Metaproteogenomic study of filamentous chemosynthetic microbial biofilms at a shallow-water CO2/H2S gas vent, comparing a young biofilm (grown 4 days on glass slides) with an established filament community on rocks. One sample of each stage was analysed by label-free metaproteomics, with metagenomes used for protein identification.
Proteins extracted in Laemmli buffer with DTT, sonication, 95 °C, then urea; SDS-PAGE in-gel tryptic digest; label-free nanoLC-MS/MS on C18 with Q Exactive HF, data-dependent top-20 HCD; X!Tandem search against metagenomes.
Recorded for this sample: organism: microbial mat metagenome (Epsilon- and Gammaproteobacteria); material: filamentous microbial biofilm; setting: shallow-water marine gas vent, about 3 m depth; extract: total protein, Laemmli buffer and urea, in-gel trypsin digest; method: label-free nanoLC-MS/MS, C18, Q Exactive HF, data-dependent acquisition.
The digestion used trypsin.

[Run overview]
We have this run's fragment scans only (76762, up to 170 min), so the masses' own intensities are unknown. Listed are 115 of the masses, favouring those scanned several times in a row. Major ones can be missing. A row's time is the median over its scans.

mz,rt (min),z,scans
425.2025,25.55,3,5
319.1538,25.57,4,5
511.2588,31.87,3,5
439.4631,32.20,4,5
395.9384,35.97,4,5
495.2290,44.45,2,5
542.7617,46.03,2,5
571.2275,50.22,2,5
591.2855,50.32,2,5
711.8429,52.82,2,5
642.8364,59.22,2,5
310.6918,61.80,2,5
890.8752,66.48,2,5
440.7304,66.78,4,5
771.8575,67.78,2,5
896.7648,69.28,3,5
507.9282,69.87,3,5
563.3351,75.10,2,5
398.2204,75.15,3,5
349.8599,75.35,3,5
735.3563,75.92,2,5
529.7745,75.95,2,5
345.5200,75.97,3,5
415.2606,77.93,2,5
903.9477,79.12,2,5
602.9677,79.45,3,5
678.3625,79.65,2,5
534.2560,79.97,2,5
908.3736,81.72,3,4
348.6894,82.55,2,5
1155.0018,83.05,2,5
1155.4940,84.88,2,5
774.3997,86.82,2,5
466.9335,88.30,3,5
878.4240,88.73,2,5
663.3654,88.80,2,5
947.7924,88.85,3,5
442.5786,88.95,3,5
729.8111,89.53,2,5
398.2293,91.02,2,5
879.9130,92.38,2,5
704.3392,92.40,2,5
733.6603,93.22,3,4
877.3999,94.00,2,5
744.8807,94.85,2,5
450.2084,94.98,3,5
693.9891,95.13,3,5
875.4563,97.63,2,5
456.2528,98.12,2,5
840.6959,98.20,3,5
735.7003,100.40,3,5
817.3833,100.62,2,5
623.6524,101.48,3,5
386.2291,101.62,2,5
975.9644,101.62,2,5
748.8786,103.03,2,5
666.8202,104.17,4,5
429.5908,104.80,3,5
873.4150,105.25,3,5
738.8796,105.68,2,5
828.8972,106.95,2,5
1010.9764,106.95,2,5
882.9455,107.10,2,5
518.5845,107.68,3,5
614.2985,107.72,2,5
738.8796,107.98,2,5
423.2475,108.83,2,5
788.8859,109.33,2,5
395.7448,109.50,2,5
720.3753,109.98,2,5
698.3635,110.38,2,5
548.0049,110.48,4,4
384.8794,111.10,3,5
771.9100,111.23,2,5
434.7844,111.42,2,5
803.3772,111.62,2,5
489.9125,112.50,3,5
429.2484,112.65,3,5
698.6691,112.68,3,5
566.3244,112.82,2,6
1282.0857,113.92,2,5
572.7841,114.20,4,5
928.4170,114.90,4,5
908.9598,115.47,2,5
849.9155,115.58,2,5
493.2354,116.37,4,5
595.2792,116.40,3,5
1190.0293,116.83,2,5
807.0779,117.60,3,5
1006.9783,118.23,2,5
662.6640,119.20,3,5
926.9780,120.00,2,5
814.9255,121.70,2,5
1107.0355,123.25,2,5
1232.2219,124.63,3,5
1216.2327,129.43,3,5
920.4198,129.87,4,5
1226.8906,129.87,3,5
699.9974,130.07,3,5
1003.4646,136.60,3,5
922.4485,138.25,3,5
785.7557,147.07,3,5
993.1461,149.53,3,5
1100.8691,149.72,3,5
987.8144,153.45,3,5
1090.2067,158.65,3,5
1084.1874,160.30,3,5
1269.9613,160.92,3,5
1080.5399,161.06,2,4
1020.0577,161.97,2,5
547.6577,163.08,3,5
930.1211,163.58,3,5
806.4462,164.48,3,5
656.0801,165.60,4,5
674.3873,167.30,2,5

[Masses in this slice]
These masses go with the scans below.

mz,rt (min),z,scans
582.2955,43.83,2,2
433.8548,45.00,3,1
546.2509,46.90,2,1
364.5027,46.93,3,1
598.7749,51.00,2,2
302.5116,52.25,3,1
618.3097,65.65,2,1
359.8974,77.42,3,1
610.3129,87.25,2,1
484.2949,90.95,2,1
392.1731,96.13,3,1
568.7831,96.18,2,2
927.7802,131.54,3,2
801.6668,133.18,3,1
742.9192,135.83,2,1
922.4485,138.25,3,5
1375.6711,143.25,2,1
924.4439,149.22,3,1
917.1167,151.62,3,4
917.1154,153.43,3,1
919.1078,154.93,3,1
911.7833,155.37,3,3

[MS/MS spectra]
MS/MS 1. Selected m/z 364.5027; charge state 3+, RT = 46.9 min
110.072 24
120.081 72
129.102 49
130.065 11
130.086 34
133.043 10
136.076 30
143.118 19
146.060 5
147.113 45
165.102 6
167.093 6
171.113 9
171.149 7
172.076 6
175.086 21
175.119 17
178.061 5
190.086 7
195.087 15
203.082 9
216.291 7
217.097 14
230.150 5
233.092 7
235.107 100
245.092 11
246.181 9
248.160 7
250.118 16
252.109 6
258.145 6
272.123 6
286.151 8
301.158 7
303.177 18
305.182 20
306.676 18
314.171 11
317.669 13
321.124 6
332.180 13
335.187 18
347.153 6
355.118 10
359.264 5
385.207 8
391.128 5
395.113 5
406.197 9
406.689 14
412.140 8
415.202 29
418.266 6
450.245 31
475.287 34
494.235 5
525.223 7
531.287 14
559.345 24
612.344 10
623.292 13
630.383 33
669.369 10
Proposed peptide: DFC(cam)GHGIGTK (99%)
Explained peaks: y1+ +K 147.11; y2+ +T 248.16; y3+ +G 305.18; y4+ +I 418.27; y5+ +G 475.29; y6+ +H 612.34; y6++ 306.68; y7+ +G 669.37; y7++ 335.19; y8++ +C(cam) 415.20; y1-H2O+ 129.10; y1-NH3+ 130.09; y2-H2O+ 230.15; y8-H2O++ 406.20; y8-NH3++ 406.69; b2-H2O+ 245.09; a2+ 235.11; int(GI-CO) 143.12; int(GH-CO) 167.09; int(GI) 171.11; int(GH) 195.09; int(GHG) 252.11; int(C(cam)GH) 355.12; int(C(cam)GHG) 412.14; imm. H 110.07; imm. F 120.08; imm. C(cam) 133.04

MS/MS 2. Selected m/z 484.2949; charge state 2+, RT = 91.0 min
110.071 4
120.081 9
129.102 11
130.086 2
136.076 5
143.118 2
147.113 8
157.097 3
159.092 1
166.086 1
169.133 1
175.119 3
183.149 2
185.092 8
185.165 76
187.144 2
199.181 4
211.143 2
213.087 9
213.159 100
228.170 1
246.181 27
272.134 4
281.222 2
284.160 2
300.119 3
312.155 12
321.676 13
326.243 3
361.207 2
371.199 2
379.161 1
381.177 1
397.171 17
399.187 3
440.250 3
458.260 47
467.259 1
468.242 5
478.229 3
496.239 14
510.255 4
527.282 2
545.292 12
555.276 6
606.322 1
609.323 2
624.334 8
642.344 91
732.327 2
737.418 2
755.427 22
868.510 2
Proposed peptide: VLIPSPDVK (99%)
Explained peaks: y1+ +K 147.11; y2+ +V 246.18; y3+ +D 361.21; y4+ +P 458.26; y5+ +S 545.29; y6+ +P 642.34; y6++ 321.68; y7+ +I 755.43; y8+ +L 868.51; b2+ +VL 213.16; b3+ +I 326.24; y1-H2O+ 129.10; y1-NH3+ 130.09; y2-H2O+ 228.17; y4-H2O+ 440.25; y5-H2O+ 527.28; y6-H2O+ 624.33; y7-H2O+ 737.42; a2+ 185.17; int(PS-CO) 157.10; int(IP-CO) 183.15; int(PS) 185.09; int(IP) 211.14; int(PD) 213.09; int(SPD) 300.12; int(PDV) 312.16; int(PSPD) 397.17; int(SPDV) 399.19; int(PSPDV) 496.24

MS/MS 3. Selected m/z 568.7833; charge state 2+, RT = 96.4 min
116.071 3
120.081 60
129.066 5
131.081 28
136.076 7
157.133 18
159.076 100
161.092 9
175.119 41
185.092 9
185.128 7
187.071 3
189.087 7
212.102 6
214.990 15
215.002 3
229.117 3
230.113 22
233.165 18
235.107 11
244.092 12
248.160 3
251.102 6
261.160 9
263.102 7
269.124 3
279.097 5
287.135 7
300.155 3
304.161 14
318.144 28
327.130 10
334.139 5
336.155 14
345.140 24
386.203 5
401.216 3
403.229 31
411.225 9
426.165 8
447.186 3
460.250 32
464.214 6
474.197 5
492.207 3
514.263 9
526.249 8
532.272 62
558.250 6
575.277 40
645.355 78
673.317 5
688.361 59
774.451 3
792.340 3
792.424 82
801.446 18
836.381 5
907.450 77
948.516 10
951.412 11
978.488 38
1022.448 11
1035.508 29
Proposed peptide: TGADFLEVER (99%)
Explained peaks: y1+ +R 175.12; y2+ +E 304.16; y3+ +V 403.23; y4+ +E 532.27; y5+ +L 645.36; y6+ +F 792.42; y7+ +D 907.45; y8+ +A 978.49; y9+ +G 1035.51; b2+ +TG 159.08; b3+ +A 230.11; b4+ +D 345.14; b5+ +F 492.21; y2-NH3+ 287.14; y3-NH3+ 386.20; y4-H2O+ 514.26; b3-H2O+ 212.10; b4-H2O+ 327.13; b5-H2O+ 474.20; a2+ 131.08; a5+ 464.21; int(GA) 129.07; int(AD) 187.07; int(EV) 229.12; int(FL-CO) 233.17; int(DF-CO) 235.11; int(GAD) 244.09; int(FL) 261.16; int(DF) 263.10; int(ADF) 334.14; imm. F 120.08

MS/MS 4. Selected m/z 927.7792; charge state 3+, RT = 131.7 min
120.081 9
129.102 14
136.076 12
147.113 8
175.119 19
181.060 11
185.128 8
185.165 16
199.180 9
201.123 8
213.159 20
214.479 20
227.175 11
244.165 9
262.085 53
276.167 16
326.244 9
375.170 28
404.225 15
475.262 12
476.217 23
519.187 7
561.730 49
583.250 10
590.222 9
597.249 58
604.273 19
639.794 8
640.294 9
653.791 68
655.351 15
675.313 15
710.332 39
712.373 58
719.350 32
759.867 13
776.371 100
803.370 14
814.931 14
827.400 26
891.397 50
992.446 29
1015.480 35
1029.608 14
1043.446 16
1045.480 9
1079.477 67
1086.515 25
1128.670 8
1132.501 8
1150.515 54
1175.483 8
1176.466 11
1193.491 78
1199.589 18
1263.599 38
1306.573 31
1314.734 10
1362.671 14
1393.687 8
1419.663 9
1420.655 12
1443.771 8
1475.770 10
Proposed peptide: NMITGAAQM(diox)DGAILVIASTDGPM(ox)AQTR (50%); or NM(diox)ITGAAQMDGAILVIASTDGPM(ox)AQTR (30%); or none of these (20%)
Localization is not certain.
Explained peaks (best match): y1+ +R 175.12; y2+ +T 276.17; y3+ +Q 404.23; y4+ +A 475.26; y6+ +PM(ox) 719.35; y7+ +G 776.37; y8+ +D 891.40; y9+ +T 992.45; y10+ +S 1079.48; y11+ +A 1150.52; y12+ +I 1263.60; y13+ +V 1362.67; b12+ 1193.49; b13+ +I 1306.57; b14+ +L 1419.66; y6-CH4SO+ 655.35; y7-CH4SO+ 712.37; y8-CH4SO+ 827.40; y10-CH4SO+ 1015.48; y11-CH4SO+ 1086.52; y11-H2O+ 1132.50; b12-H2O+ 1175.48; b12-NH3+ 1176.47; int(AI) 185.13; int(LV-CO) 185.17; int(IL-CO) 199.18; int(LV) 213.16; int(IL) 227.18; int(ILV) 326.24; b14+ M+1 1420.66

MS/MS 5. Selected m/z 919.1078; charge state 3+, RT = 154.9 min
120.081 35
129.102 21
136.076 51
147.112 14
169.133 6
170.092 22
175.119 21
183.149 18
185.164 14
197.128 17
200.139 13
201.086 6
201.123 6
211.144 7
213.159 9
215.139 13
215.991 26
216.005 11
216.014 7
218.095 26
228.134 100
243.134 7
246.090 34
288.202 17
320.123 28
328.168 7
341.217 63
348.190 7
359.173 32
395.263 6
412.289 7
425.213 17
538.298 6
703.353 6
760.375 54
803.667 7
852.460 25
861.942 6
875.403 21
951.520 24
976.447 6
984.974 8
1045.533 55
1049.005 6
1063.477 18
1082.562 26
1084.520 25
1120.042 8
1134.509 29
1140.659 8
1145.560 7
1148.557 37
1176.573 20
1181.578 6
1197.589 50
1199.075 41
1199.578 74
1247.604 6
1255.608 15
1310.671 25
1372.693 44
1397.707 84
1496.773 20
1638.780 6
Proposed peptide: NMITGAAQMDGAILVIASTDGPMAQTR plus a sodium ion in place of a proton (+21.982 Da), site not determined (90%)
Explained peaks: y1+ +R 175.12; y6+ 703.35; y7+ +G 760.38; y8+ +D 875.40; y9+ +T 976.45; y10+ +S 1063.48; y11+ +A 1134.51; y12+ +I 1247.60; y19++ 984.97; y20++ +Q 1049.01; y21++ +A 1084.52; y22++ +A 1120.04; y23++ +G 1148.56; y24++ +T 1199.08; y25++ +I 1255.61; b2+ +NM 246.09; b3+ +I 359.17; a2+ 218.10; y24++ M+1 1199.58

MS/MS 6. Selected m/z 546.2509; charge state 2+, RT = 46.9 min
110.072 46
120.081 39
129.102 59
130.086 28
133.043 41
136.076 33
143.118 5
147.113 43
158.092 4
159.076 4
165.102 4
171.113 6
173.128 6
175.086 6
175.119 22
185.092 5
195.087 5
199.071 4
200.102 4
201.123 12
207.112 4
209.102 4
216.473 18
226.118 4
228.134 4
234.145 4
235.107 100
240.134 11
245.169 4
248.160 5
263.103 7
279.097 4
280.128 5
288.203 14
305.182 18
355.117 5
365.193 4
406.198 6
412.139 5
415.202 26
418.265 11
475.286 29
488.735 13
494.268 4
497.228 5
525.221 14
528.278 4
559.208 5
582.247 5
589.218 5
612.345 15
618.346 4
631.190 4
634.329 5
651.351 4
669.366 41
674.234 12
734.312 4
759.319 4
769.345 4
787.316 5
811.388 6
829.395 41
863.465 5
The same neutral mass as scan 1, in a different charge state and at about the same time. Shared peaks include scan 1's y1+, y2+, y3+, y4+, y5+, y6+, y7+ and y8++.
Proposed peptide: DFC(cam)GHGIGTK (99%)
Explained peaks: y1+ +K 147.11; y2+ +T 248.16; y3+ +G 305.18; y4+ +I 418.27; y5+ +G 475.29; y6+ +H 612.35; y7+ +G 669.37; y8+ +C(cam) 829.40; y8++ 415.20; y9++ +F 488.74; b2+ +DF 263.10; b6+ 674.23; b7+ +I 787.32; y1-H2O+ 129.10; y1-NH3+ 130.09; y7-H2O+ 651.35; y8-H2O+ 811.39; y8-H2O++ 406.20; a2+ 235.11; a7+ 759.32; int(GI-CO) 143.12; int(GT) 159.08; int(GI) 171.11; int(GH) 195.09; int(GIG) 228.13; int(C(cam)GH) 355.12; int(GHGI) 365.19; int(C(cam)GHG) 412.14; imm. H 110.07; imm. F 120.08; imm. C(cam) 133.04

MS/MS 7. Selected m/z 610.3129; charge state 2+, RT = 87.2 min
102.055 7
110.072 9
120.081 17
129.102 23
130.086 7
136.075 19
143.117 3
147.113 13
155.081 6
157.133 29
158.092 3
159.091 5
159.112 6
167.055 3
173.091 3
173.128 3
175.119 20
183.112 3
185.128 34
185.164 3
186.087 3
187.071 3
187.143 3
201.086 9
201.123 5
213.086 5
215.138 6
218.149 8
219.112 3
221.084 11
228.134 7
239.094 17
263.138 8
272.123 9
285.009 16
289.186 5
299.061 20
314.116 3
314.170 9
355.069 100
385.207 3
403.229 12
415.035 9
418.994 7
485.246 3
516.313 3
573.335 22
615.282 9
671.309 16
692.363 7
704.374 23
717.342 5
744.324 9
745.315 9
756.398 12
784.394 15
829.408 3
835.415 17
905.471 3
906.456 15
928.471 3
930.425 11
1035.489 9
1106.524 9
Proposed peptide: LAEAMMGINAAK (99%)
Explained peaks: y1+ +K 147.11; y2+ +A 218.15; y3+ +A 289.19; y4+ +N 403.23; y5+ +I 516.31; y6+ +G 573.34; y7+ +M 704.37; y8+ +M 835.42; y9+ +A 906.46; y10+ +E 1035.49; y11+ +A 1106.52; b2+ +LA 185.13; b3+ +E 314.17; b4+ +A 385.21; y1-H2O+ 129.10; y1-NH3+ 130.09; y2-NH3+ 201.12; a2+ 157.13; int(AEA) 272.12; imm. E 102.06

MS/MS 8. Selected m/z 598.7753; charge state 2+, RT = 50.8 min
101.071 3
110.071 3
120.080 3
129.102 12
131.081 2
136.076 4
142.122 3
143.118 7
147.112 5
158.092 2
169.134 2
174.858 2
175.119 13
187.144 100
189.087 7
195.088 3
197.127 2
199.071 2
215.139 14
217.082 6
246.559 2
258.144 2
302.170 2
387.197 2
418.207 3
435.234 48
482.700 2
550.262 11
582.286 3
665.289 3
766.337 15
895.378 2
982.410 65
Proposed peptide: TISETDDPYR (99%)
Explained peaks: y1+ +R 175.12; y3+ +PY 435.23; y4+ +D 550.26; y5+ +D 665.29; y6+ +T 766.34; y7+ +E 895.38; y8+ +S 982.41; b2+ +TI 215.14; b3+ +S 302.17; y1-NH3+ 158.09; y3-NH3+ 418.21; y8-H2O++ 482.70; b2-H2O+ 197.13; a2+ 187.14; int(SE-CO) 189.09; int(SE-H2O) 199.07; int(SE) 217.08; imm. Y 136.08

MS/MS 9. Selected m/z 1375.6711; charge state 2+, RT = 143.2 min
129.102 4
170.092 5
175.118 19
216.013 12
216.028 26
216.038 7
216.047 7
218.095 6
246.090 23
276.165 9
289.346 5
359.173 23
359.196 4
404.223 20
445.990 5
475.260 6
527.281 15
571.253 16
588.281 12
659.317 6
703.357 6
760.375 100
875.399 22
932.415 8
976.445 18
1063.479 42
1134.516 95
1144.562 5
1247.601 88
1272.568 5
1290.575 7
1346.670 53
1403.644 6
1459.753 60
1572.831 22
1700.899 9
Proposed peptide: NMITGAAQM(ox)DGAILVIASTDGPMAQTR selected as M+1 (99%)
Explained peaks: y1+ +R 175.12; y2+ +T 276.17; y3+ +Q 404.22; y4+ +A 475.26; y6+ +PM 703.36; y7+ +G 760.38; y8+ +D 875.40; y9+ +T 976.45; y10+ +S 1063.48; y11+ +A 1134.52; y12+ +I 1247.60; y13+ +V 1346.67; y14+ +L 1459.75; y15+ +I 1572.83; y17+ +GA 1700.90; b2+ +NM 246.09; b3+ +I 359.17; b6+ +TGA 588.28; b7+ +A 659.32; b13+ 1290.58; b6-NH3+ 571.25; b13-H2O+ 1272.57; a2+ 218.10

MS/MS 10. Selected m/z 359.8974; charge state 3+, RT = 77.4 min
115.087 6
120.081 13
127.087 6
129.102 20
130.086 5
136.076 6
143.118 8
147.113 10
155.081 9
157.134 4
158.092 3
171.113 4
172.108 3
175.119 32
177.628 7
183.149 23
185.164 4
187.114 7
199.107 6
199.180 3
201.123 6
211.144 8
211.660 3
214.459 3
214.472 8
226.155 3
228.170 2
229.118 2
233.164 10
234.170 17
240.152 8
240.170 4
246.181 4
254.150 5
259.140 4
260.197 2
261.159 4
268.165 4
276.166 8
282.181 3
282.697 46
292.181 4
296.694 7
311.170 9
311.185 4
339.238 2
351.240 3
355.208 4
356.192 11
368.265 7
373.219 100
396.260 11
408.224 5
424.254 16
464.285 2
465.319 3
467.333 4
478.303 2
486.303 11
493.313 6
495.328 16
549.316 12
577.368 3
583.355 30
Proposed peptide: VKGPIPLPTR (98%)
Explained peaks: y1+ +R 175.12; y2+ +T 276.17; y3+ +P 373.22; y3++ 187.11; y4+ +L 486.30; y5+ +P 583.36; y5++ 292.18; b2+ +VK 228.17; b5+ +GPI 495.33; b6++ +P 296.69; y1-NH3+ 158.09; y2-NH3+ 259.14; y3-H2O+ 355.21; y3-NH3+ 356.19; b2-NH3+ 211.14; b3-NH3+ 268.17; b5-NH3+ 478.30; a5+ 467.33; int(GP-CO) 127.09; int(GP) 155.08; int(PT-CO) 171.11; int(PT) 199.11; int(KGPI) 396.26

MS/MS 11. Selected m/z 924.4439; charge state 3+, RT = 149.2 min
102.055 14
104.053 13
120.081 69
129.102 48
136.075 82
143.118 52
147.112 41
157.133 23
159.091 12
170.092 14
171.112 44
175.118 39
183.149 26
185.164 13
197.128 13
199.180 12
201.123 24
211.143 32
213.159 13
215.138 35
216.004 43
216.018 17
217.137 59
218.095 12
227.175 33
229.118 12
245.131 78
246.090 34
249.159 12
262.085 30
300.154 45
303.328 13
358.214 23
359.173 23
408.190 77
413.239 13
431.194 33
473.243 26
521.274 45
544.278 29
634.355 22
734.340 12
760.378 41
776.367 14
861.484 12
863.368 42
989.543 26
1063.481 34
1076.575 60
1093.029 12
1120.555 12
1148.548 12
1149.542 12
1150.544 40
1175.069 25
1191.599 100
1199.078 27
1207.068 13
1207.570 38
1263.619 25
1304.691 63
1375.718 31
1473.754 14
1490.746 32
Proposed peptide: NMITGAAQM(ox)DGAILVIASTDGPMAQTR plus a sodium ion in place of a proton (+21.982 Da), site not determined (35%); or none of these (65%)
Explained peaks: y1+ +R 175.12; y7+ 760.38; y10+ +STD 1063.48; y24++ 1207.07; y25++ +I 1263.62; b2+ +NM 246.09; b3+ +I 359.17; y24-CH4SO++ 1175.07; a2+ 218.10; imm. M 104.05

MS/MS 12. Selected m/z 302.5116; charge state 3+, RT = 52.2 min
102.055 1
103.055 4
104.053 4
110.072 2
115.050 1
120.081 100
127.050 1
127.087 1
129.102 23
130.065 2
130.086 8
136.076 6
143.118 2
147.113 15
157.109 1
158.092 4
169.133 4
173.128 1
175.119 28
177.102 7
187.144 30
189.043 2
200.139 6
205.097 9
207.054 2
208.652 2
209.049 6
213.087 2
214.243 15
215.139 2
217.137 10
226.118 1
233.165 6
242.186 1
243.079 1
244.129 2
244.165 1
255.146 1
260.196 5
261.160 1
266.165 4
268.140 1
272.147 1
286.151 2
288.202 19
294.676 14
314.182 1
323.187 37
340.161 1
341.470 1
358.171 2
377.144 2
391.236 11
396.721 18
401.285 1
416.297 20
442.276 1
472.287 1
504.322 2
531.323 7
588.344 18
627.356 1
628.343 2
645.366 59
Proposed peptide: IFGGDKIR (99%)
Explained peaks: y1+ +R 175.12; y2+ +I 288.20; y3+ +K 416.30; y3++ 208.65; y4+ +D 531.32; y4++ 266.17; y5+ +G 588.34; y5++ 294.68; y6+ +G 645.37; y6++ 323.19; y7++ +F 396.72; b2+ +IF 261.16; y1-H2O+ 157.11; y1-NH3+ 158.09; y3-NH3++ 200.14; y6-H2O+ 627.36; y6-NH3+ 628.34; y6-H2O++ 314.18; a2+ 233.17; int(GG) 115.05; int(FG-CO) 177.10; int(FG) 205.10; int(KI) 242.19; int(DK) 244.13; int(GGDK) 358.17; int(FGGD) 377.14; imm. F 120.08

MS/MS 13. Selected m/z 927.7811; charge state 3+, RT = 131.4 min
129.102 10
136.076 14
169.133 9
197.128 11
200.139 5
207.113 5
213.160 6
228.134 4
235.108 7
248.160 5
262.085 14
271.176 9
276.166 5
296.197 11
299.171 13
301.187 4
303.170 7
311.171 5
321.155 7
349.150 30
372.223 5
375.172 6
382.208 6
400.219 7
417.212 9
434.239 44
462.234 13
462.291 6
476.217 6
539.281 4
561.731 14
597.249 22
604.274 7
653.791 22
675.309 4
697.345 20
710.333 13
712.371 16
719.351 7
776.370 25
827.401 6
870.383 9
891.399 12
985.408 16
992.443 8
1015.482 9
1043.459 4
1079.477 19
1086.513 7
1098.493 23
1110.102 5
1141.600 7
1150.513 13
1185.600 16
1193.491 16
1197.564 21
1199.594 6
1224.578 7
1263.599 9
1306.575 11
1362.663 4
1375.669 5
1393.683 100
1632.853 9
Proposed peptide: NMITGAAQM(diox)DGAILVIASTDGPM(ox)AQTR (25%); or NM(diox)ITGAAQMDGAILVIASTDGPM(ox)AQTR (15%); or none of these (60%)
Localization is not certain.
Explained peaks (best match): y2+ +TR 276.17; y6+ 719.35; y7+ +G 776.37; y8+ +D 891.40; y9+ +T 992.44; y10+ +S 1079.48; y11+ +A 1150.51; y12+ +I 1263.60; y13+ +V 1362.66; b12+ 1193.49; b13+ +I 1306.58; y7-CH4SO+ 712.37; y8-CH4SO+ 827.40; y10-CH4SO+ 1015.48; y11-CH4SO+ 1086.51; y12-CH4SO+ 1199.59

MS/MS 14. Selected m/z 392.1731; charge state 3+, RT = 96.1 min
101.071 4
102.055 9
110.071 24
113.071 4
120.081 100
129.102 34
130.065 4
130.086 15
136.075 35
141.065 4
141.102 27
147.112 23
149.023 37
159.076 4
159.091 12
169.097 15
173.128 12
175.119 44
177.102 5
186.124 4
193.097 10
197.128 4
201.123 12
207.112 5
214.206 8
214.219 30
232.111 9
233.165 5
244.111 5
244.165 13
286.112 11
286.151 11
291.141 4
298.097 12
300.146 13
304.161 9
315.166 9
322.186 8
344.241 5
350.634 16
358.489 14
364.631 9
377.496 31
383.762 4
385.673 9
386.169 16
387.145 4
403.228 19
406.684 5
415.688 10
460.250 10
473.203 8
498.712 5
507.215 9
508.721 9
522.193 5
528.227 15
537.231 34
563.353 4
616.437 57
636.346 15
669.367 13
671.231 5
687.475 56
Against scan 3, this peptide measures about 37.95 Da heavier. The peaks in common include scan 3's b2+, y1+, y2+ and y3+.
Proposed peptide: TGADFLEVER + a calcium ion in place of two protons (+37.947 Da) (site open) (90%)
Explained peaks: y1+ +R 175.12; y2+ +E 304.16; y3+ +V 403.23; y6++ +FLE(ca) 415.69; y7++ +D 473.20; y8++ +A 508.72; y9++ +G 537.23; y9+++ 358.49; b2+ +TG 159.08; y2-H2O+ 286.15; y6-H2O++ 406.68; y9-H2O++ 528.23; b2-H2O+ 141.07; precursor-H2O+++ 386.17; imm. E 102.06; imm. F 120.08

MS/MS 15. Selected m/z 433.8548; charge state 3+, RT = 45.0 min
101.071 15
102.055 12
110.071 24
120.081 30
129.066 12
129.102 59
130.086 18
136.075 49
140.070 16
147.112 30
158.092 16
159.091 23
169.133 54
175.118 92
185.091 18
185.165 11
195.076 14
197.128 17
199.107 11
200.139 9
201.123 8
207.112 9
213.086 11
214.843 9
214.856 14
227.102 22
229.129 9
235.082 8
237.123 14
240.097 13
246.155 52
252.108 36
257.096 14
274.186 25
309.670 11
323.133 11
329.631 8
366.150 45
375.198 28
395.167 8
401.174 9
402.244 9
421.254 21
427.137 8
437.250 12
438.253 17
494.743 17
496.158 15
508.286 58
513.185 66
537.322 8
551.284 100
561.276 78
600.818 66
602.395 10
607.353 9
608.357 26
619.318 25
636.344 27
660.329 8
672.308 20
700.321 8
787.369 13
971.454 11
Proposed peptide: NHNM(ox)PEWEAR (99%)
Explained peaks: y1+ +R 175.12; y2+ +A 246.16; y3+ +E 375.20; y4+ +W 561.28; y6+ +PE 787.37; b2+ +NH 252.11; b3+ +N 366.15; b4+ +M(ox) 513.19; b4++ 257.10; y1-NH3+ 158.09; y2-NH3+ 229.13; y5-H2O+ 672.31; b2-NH3+ 235.08; b4-NH3+ 496.16; imm. E 102.06; imm. H 110.07; imm. W 159.09

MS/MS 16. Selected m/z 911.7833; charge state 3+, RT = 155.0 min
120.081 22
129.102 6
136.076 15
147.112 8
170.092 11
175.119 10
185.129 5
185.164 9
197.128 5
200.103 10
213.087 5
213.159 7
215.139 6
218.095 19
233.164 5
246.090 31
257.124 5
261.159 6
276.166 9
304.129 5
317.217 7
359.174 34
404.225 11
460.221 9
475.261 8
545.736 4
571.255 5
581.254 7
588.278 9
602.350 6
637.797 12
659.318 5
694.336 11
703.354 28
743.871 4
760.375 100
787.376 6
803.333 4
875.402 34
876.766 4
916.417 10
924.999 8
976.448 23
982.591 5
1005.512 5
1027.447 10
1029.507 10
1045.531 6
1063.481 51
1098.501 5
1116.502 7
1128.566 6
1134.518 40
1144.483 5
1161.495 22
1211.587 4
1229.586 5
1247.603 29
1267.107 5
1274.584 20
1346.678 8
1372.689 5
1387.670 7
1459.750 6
Compared with scan 5, the neutral mass is about 21.97 Da lighter. Recurring here: scan 5's y1+, y6+, y7+, y8+, y9+, y10+, y11+ and y12+.
Proposed peptide: NMITGAAQMDGAILVIASTDGPMAQTR (99%)
Explained peaks: y1+ +R 175.12; y2+ +T 276.17; y3+ +Q 404.23; y4+ +A 475.26; y6+ +PM 703.35; y7+ +G 760.38; y8+ +D 875.40; y9+ +T 976.45; y10+ +S 1063.48; y11+ +A 1134.52; y12+ +I 1247.60; y13+ +V 1346.68; y14+ +L 1459.75; b2+ +NM 246.09; b3+ +I 359.17; b4+ +T 460.22; b6+ +GA 588.28; b7+ +A 659.32; b8+ +Q 787.38; b12+ 1161.50; b13+ +I 1274.58; b14+ +L 1387.67; y11-H2O+ 1116.50; y12-H2O+ 1229.59; y20-NH3++ 1029.51; y23-H2O++ 1128.57; b6-NH3+ 571.26; b12-NH3+ 1144.48; a2+ 218.10; int(AI) 185.13; int(LV-CO) 185.16; int(IT-H2O) 197.13; int(AQ) 200.10; int(LV) 213.16; int(IT) 215.14

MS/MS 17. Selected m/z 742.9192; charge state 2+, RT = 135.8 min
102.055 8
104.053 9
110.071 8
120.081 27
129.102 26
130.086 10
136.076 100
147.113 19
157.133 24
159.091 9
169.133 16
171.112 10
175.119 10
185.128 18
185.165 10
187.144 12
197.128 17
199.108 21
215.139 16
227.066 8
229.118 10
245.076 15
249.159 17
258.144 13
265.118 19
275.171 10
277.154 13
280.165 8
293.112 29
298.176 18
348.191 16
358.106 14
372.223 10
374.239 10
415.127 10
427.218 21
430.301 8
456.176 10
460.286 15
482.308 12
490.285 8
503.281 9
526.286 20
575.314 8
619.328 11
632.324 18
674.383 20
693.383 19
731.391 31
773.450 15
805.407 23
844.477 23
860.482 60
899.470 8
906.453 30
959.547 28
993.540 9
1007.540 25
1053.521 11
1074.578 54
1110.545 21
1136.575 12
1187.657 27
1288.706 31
Proposed peptide: VPTIDVSVVDLTAR (99%)
Explained peaks: y1+ +R 175.12; y4+ +LTA 460.29; y5+ +D 575.31; y6+ +V 674.38; y7+ +V 773.45; y8+ +S 860.48; y9+ +V 959.55; y10+ +D 1074.58; y11+ +I 1187.66; y12+ +T 1288.71; y13++ +P 693.38; b2+ +VP 197.13; b3+ +T 298.18; b5+ +ID 526.29; b3-H2O+ 280.17; b10-H2O+ 1007.54; a2+ 169.13; int(PTID) 427.22
Apparently also in the isolation window: ALYEYIVEEVQK/2 at m/z 742.39, with y1+ 147.11; b2+ 185.13; y2+ 275.17; b3+ 348.19; y3+ 374.24; y4+ 503.28; y5+ 632.32; y6+ 731.39; y7+ 844.48; y9+ 1136.58

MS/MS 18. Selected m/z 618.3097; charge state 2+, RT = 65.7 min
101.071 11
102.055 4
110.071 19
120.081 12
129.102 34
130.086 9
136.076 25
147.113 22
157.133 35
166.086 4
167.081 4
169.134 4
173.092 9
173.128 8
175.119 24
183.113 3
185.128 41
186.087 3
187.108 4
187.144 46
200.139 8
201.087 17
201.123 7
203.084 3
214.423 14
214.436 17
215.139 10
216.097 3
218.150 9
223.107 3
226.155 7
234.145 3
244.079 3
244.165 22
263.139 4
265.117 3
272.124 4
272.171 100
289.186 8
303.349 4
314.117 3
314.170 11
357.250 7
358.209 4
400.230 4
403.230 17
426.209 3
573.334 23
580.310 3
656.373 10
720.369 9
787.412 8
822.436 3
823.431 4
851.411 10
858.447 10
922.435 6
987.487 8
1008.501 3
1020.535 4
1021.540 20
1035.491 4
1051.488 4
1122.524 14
Compared with scan 7, the neutral mass is about 15.99 Da heavier. Recurring here: scan 7's b2+, b3+, y1+, y2+, y3+, y4+ and y6+. Moved by the same mass: that scan's y7+ to 720.37, y8+ to 851.41, y10+ to 1051.49, y11+ to 1122.52.
Proposed peptide: LAEAMM(ox)GINAAK (98%)
Explained peaks: y1+ +K 147.11; y2+ +A 218.15; y3+ +A 289.19; y4+ +N 403.23; y6+ +GI 573.33; y7+ +M(ox) 720.37; y8+ +M 851.41; y8++ 426.21; y10+ +EA 1051.49; y11+ +A 1122.52; b2+ +LA 185.13; b3+ +E 314.17; y1-H2O+ 129.10; y1-NH3+ 130.09; y2-H2O+ 200.14; y2-NH3+ 201.12; y7-CH4SO+ 656.37; y8-CH4SO+ 787.41; y9-CH4SO+ 858.45; y10-CH4SO+ 987.49; a2+ 157.13; int(AEA) 272.12; imm. E 102.06

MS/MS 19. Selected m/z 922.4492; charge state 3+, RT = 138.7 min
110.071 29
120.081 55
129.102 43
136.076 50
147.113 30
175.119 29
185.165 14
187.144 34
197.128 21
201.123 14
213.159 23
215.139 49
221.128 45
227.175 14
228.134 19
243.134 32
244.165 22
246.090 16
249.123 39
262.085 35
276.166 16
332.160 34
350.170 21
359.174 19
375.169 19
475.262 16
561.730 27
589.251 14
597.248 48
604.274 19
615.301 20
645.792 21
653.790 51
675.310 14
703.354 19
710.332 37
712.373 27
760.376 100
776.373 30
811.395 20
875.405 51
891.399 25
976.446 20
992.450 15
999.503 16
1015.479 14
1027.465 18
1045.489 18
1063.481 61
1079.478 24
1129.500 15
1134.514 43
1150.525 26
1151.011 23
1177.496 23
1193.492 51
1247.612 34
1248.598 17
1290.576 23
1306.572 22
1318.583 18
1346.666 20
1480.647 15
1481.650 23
Against scan 16, this peptide measures about 32.00 Da heavier. Shared peaks include that scan's y6+, y7+, y8+, y9+, y10+, y11+, y12+ and y13+. Shifted by that mass: scan 16's b12+ to 1193.49, b13+ to 1306.57.
Proposed peptide: NM(ox)ITGAAQM(ox)DGAILVIASTDGPMAQTR (99%)
Explained peaks: y1+ +R 175.12; y2+ +T 276.17; y4+ +AQ 475.26; y6+ +PM 703.35; y7+ +G 760.38; y8+ +D 875.41; y9+ +T 976.45; y10+ +S 1063.48; y11+ +A 1134.51; y12+ +I 1247.61; y13+ +V 1346.67; b2+ +NM(ox) 262.09; b3+ +I 375.17; b6+ +TGA 604.27; b7+ +A 675.31; b12+ 1193.49; b13+ +I 1306.57; y12-H2O++ 615.30

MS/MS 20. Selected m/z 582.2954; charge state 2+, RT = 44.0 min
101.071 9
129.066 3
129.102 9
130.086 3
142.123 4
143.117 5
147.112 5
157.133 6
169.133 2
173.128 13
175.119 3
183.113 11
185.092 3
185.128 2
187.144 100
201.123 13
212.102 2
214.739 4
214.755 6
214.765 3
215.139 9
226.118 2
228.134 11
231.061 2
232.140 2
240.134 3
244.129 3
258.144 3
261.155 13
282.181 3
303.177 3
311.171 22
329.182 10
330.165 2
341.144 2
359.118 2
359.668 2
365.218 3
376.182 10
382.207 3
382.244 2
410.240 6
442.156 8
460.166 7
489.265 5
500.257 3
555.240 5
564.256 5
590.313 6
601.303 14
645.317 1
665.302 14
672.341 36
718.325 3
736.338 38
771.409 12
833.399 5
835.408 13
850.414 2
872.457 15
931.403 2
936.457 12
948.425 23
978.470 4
Proposed peptide: GAVTVATNM(ox)AGR (99%)
Explained peaks: y1+ +R 175.12; y2+ +G 232.14; y3+ +A 303.18; y5+ +NM(ox) 564.26; y6+ +T 665.30; y7+ +A 736.34; y8+ +V 835.41; y9+ +T 936.46; b2+ +GA 129.07; b3+ +V 228.13; b4+ +T 329.18; y5-CH4SO+ 500.26; y6-CH4SO+ 601.30; y7-CH4SO+ 672.34; y7-H2O+ 718.33; y7-H2O++ 359.67; y8-CH4SO+ 771.41; y9-CH4SO+ 872.46; b4-H2O+ 311.17; b5-H2O+ 410.24; a2+ 101.07

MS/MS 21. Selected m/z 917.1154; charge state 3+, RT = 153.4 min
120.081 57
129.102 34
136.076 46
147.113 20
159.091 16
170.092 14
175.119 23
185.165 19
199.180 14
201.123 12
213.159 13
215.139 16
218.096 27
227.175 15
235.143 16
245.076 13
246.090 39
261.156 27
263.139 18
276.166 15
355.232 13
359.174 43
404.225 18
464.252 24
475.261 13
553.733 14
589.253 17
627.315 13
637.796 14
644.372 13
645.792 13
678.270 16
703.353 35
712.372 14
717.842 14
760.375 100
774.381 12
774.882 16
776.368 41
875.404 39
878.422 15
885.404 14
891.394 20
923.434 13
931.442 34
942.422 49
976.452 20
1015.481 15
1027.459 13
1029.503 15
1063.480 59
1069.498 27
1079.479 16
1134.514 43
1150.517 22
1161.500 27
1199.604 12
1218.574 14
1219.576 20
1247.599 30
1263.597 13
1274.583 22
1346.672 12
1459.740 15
Against scan 19, the neutral mass is about 16.00 Da lighter. Shared peaks include scan 19's y6+, y7+, y8+, y9+, y10+, y11+, y12+ and y13+. Shifted by that mass: scan 19's b2+ to 246.09, b3+ to 359.17.
Proposed peptide: NMITGAAQM(ox)DGAILVIASTDGPMAQTR (99%)
Explained peaks: y1+ +R 175.12; y2+ +T 276.17; y3+ +Q 404.23; y4+ +A 475.26; y6+ +PM 703.35; y7+ +G 760.38; y8+ +D 875.40; y9+ +T 976.45; y10+ +S 1063.48; y11+ +A 1134.51; y12+ +I 1247.60; y13+ +V 1346.67; b2+ +NM 246.09; b3+ +I 359.17; a2+ 218.10; int(GAIL) 355.23

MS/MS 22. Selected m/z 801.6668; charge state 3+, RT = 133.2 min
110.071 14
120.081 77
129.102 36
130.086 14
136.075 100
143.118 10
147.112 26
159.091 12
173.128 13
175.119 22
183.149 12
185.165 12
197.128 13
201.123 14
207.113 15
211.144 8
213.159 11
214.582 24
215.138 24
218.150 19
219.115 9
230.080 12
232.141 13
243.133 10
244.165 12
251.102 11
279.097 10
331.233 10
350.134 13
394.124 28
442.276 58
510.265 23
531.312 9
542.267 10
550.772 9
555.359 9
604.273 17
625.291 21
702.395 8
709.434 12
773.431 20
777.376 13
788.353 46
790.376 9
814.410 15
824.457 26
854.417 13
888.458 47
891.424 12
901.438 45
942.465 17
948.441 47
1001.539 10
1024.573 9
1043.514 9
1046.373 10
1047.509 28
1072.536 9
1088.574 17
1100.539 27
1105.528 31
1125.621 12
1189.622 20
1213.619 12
Proposed peptide: YDDM(ox)SEAAFYM(ox)VGNMDEAIAK (99%)
Explained peaks: y1+ +K 147.11; y2+ +A 218.15; y3+ +I 331.23; y5+ +EA 531.31; y7+ +MD 777.38; y8+ +N 891.42; y9+ +G 948.44; y10+ +V 1047.51; y14++ 788.35; b2+ +YD 279.10; b3+ +D 394.12; b9+ 1046.37; y1-H2O+ 129.10; y1-NH3+ 130.09; y2-NH3+ 201.12; a2+ 251.10; imm. F 120.08; imm. Y 136.08

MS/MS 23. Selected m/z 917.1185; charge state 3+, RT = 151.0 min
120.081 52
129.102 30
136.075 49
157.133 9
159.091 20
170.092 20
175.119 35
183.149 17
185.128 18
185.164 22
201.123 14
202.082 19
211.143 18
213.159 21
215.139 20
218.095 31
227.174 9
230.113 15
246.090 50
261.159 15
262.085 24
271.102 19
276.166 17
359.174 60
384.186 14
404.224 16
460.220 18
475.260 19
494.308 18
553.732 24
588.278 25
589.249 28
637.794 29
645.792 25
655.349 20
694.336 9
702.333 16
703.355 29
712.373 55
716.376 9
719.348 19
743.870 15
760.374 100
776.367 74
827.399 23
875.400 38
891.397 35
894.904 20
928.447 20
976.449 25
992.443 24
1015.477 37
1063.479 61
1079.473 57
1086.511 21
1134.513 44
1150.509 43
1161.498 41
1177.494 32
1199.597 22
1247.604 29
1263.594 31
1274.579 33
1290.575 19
The same precursor as scan 21, but 2 min earlier. Shared peaks include that scan's y4+, y6+, y7+, y8+, y9+, y10+, y11+ and y12+.
Proposed peptide: NMITGAAQM(ox)DGAILVIASTDGPMAQTR (75%); or NMITGAAQMDGAILVIASTDGPM(ox)AQTR (20%)
Localization is not certain.
Explained peaks (best match): y1+ +R 175.12; y2+ +T 276.17; y3+ +Q 404.22; y4+ +A 475.26; y6+ +PM 703.36; y7+ +G 760.37; y8+ +D 875.40; y9+ +T 976.45; y10+ +S 1063.48; y11+ +A 1134.51; y12+ +I 1247.60; b2+ +NM 246.09; b3+ +I 359.17; b4+ +T 460.22; b6+ +GA 588.28; b12+ 1177.49; b13+ +I 1290.58; a2+ 218.10; int(TGA) 230.11

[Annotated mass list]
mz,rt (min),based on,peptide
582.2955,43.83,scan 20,GAVTVATNM(ox)AGR
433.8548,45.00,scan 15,NHNM(ox)PEWEAR
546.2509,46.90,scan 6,DFC(cam)GHGIGTK
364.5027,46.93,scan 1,DFC(cam)GHGIGTK
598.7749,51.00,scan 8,TISETDDPYR
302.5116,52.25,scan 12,IFGGDKIR
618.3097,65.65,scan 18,LAEAMM(ox)GINAAK
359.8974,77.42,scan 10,VKGPIPLPTR
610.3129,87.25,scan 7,LAEAMMGINAAK
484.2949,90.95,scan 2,VLIPSPDVK
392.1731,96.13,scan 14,"TGADFLEVER plus a calcium ion in place of two protons (+37.947 Da), site not determined"
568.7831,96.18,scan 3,TGADFLEVER
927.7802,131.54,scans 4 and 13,NMITGAAQM(diox)DGAILVIASTDGPM(ox)AQTR (uncertain)
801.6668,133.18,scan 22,YDDM(ox)SEAAFYM(ox)VGNMDEAIAK
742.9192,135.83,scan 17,VPTIDVSVVDLTAR
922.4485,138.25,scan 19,NM(ox)ITGAAQM(ox)DGAILVIASTDGPMAQTR
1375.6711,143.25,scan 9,NMITGAAQM(ox)DGAILVIASTDGPMAQTR selected as M+1
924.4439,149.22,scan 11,NMITGAAQM(ox)DGAILVIASTDGPMAQTR + a sodium ion in place of a proton (+21.982 Da) (site open) (only a guess)
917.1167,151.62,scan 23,NMITGAAQM(ox)DGAILVIASTDGPMAQTR (site uncertain)
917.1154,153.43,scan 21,NMITGAAQM(ox)DGAILVIASTDGPMAQTR
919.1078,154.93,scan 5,NMITGAAQMDGAILVIASTDGPMAQTR with a sodium ion in place of a proton (+21.982 Da) (unlocalised)
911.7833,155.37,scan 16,NMITGAAQMDGAILVIASTDGPMAQTR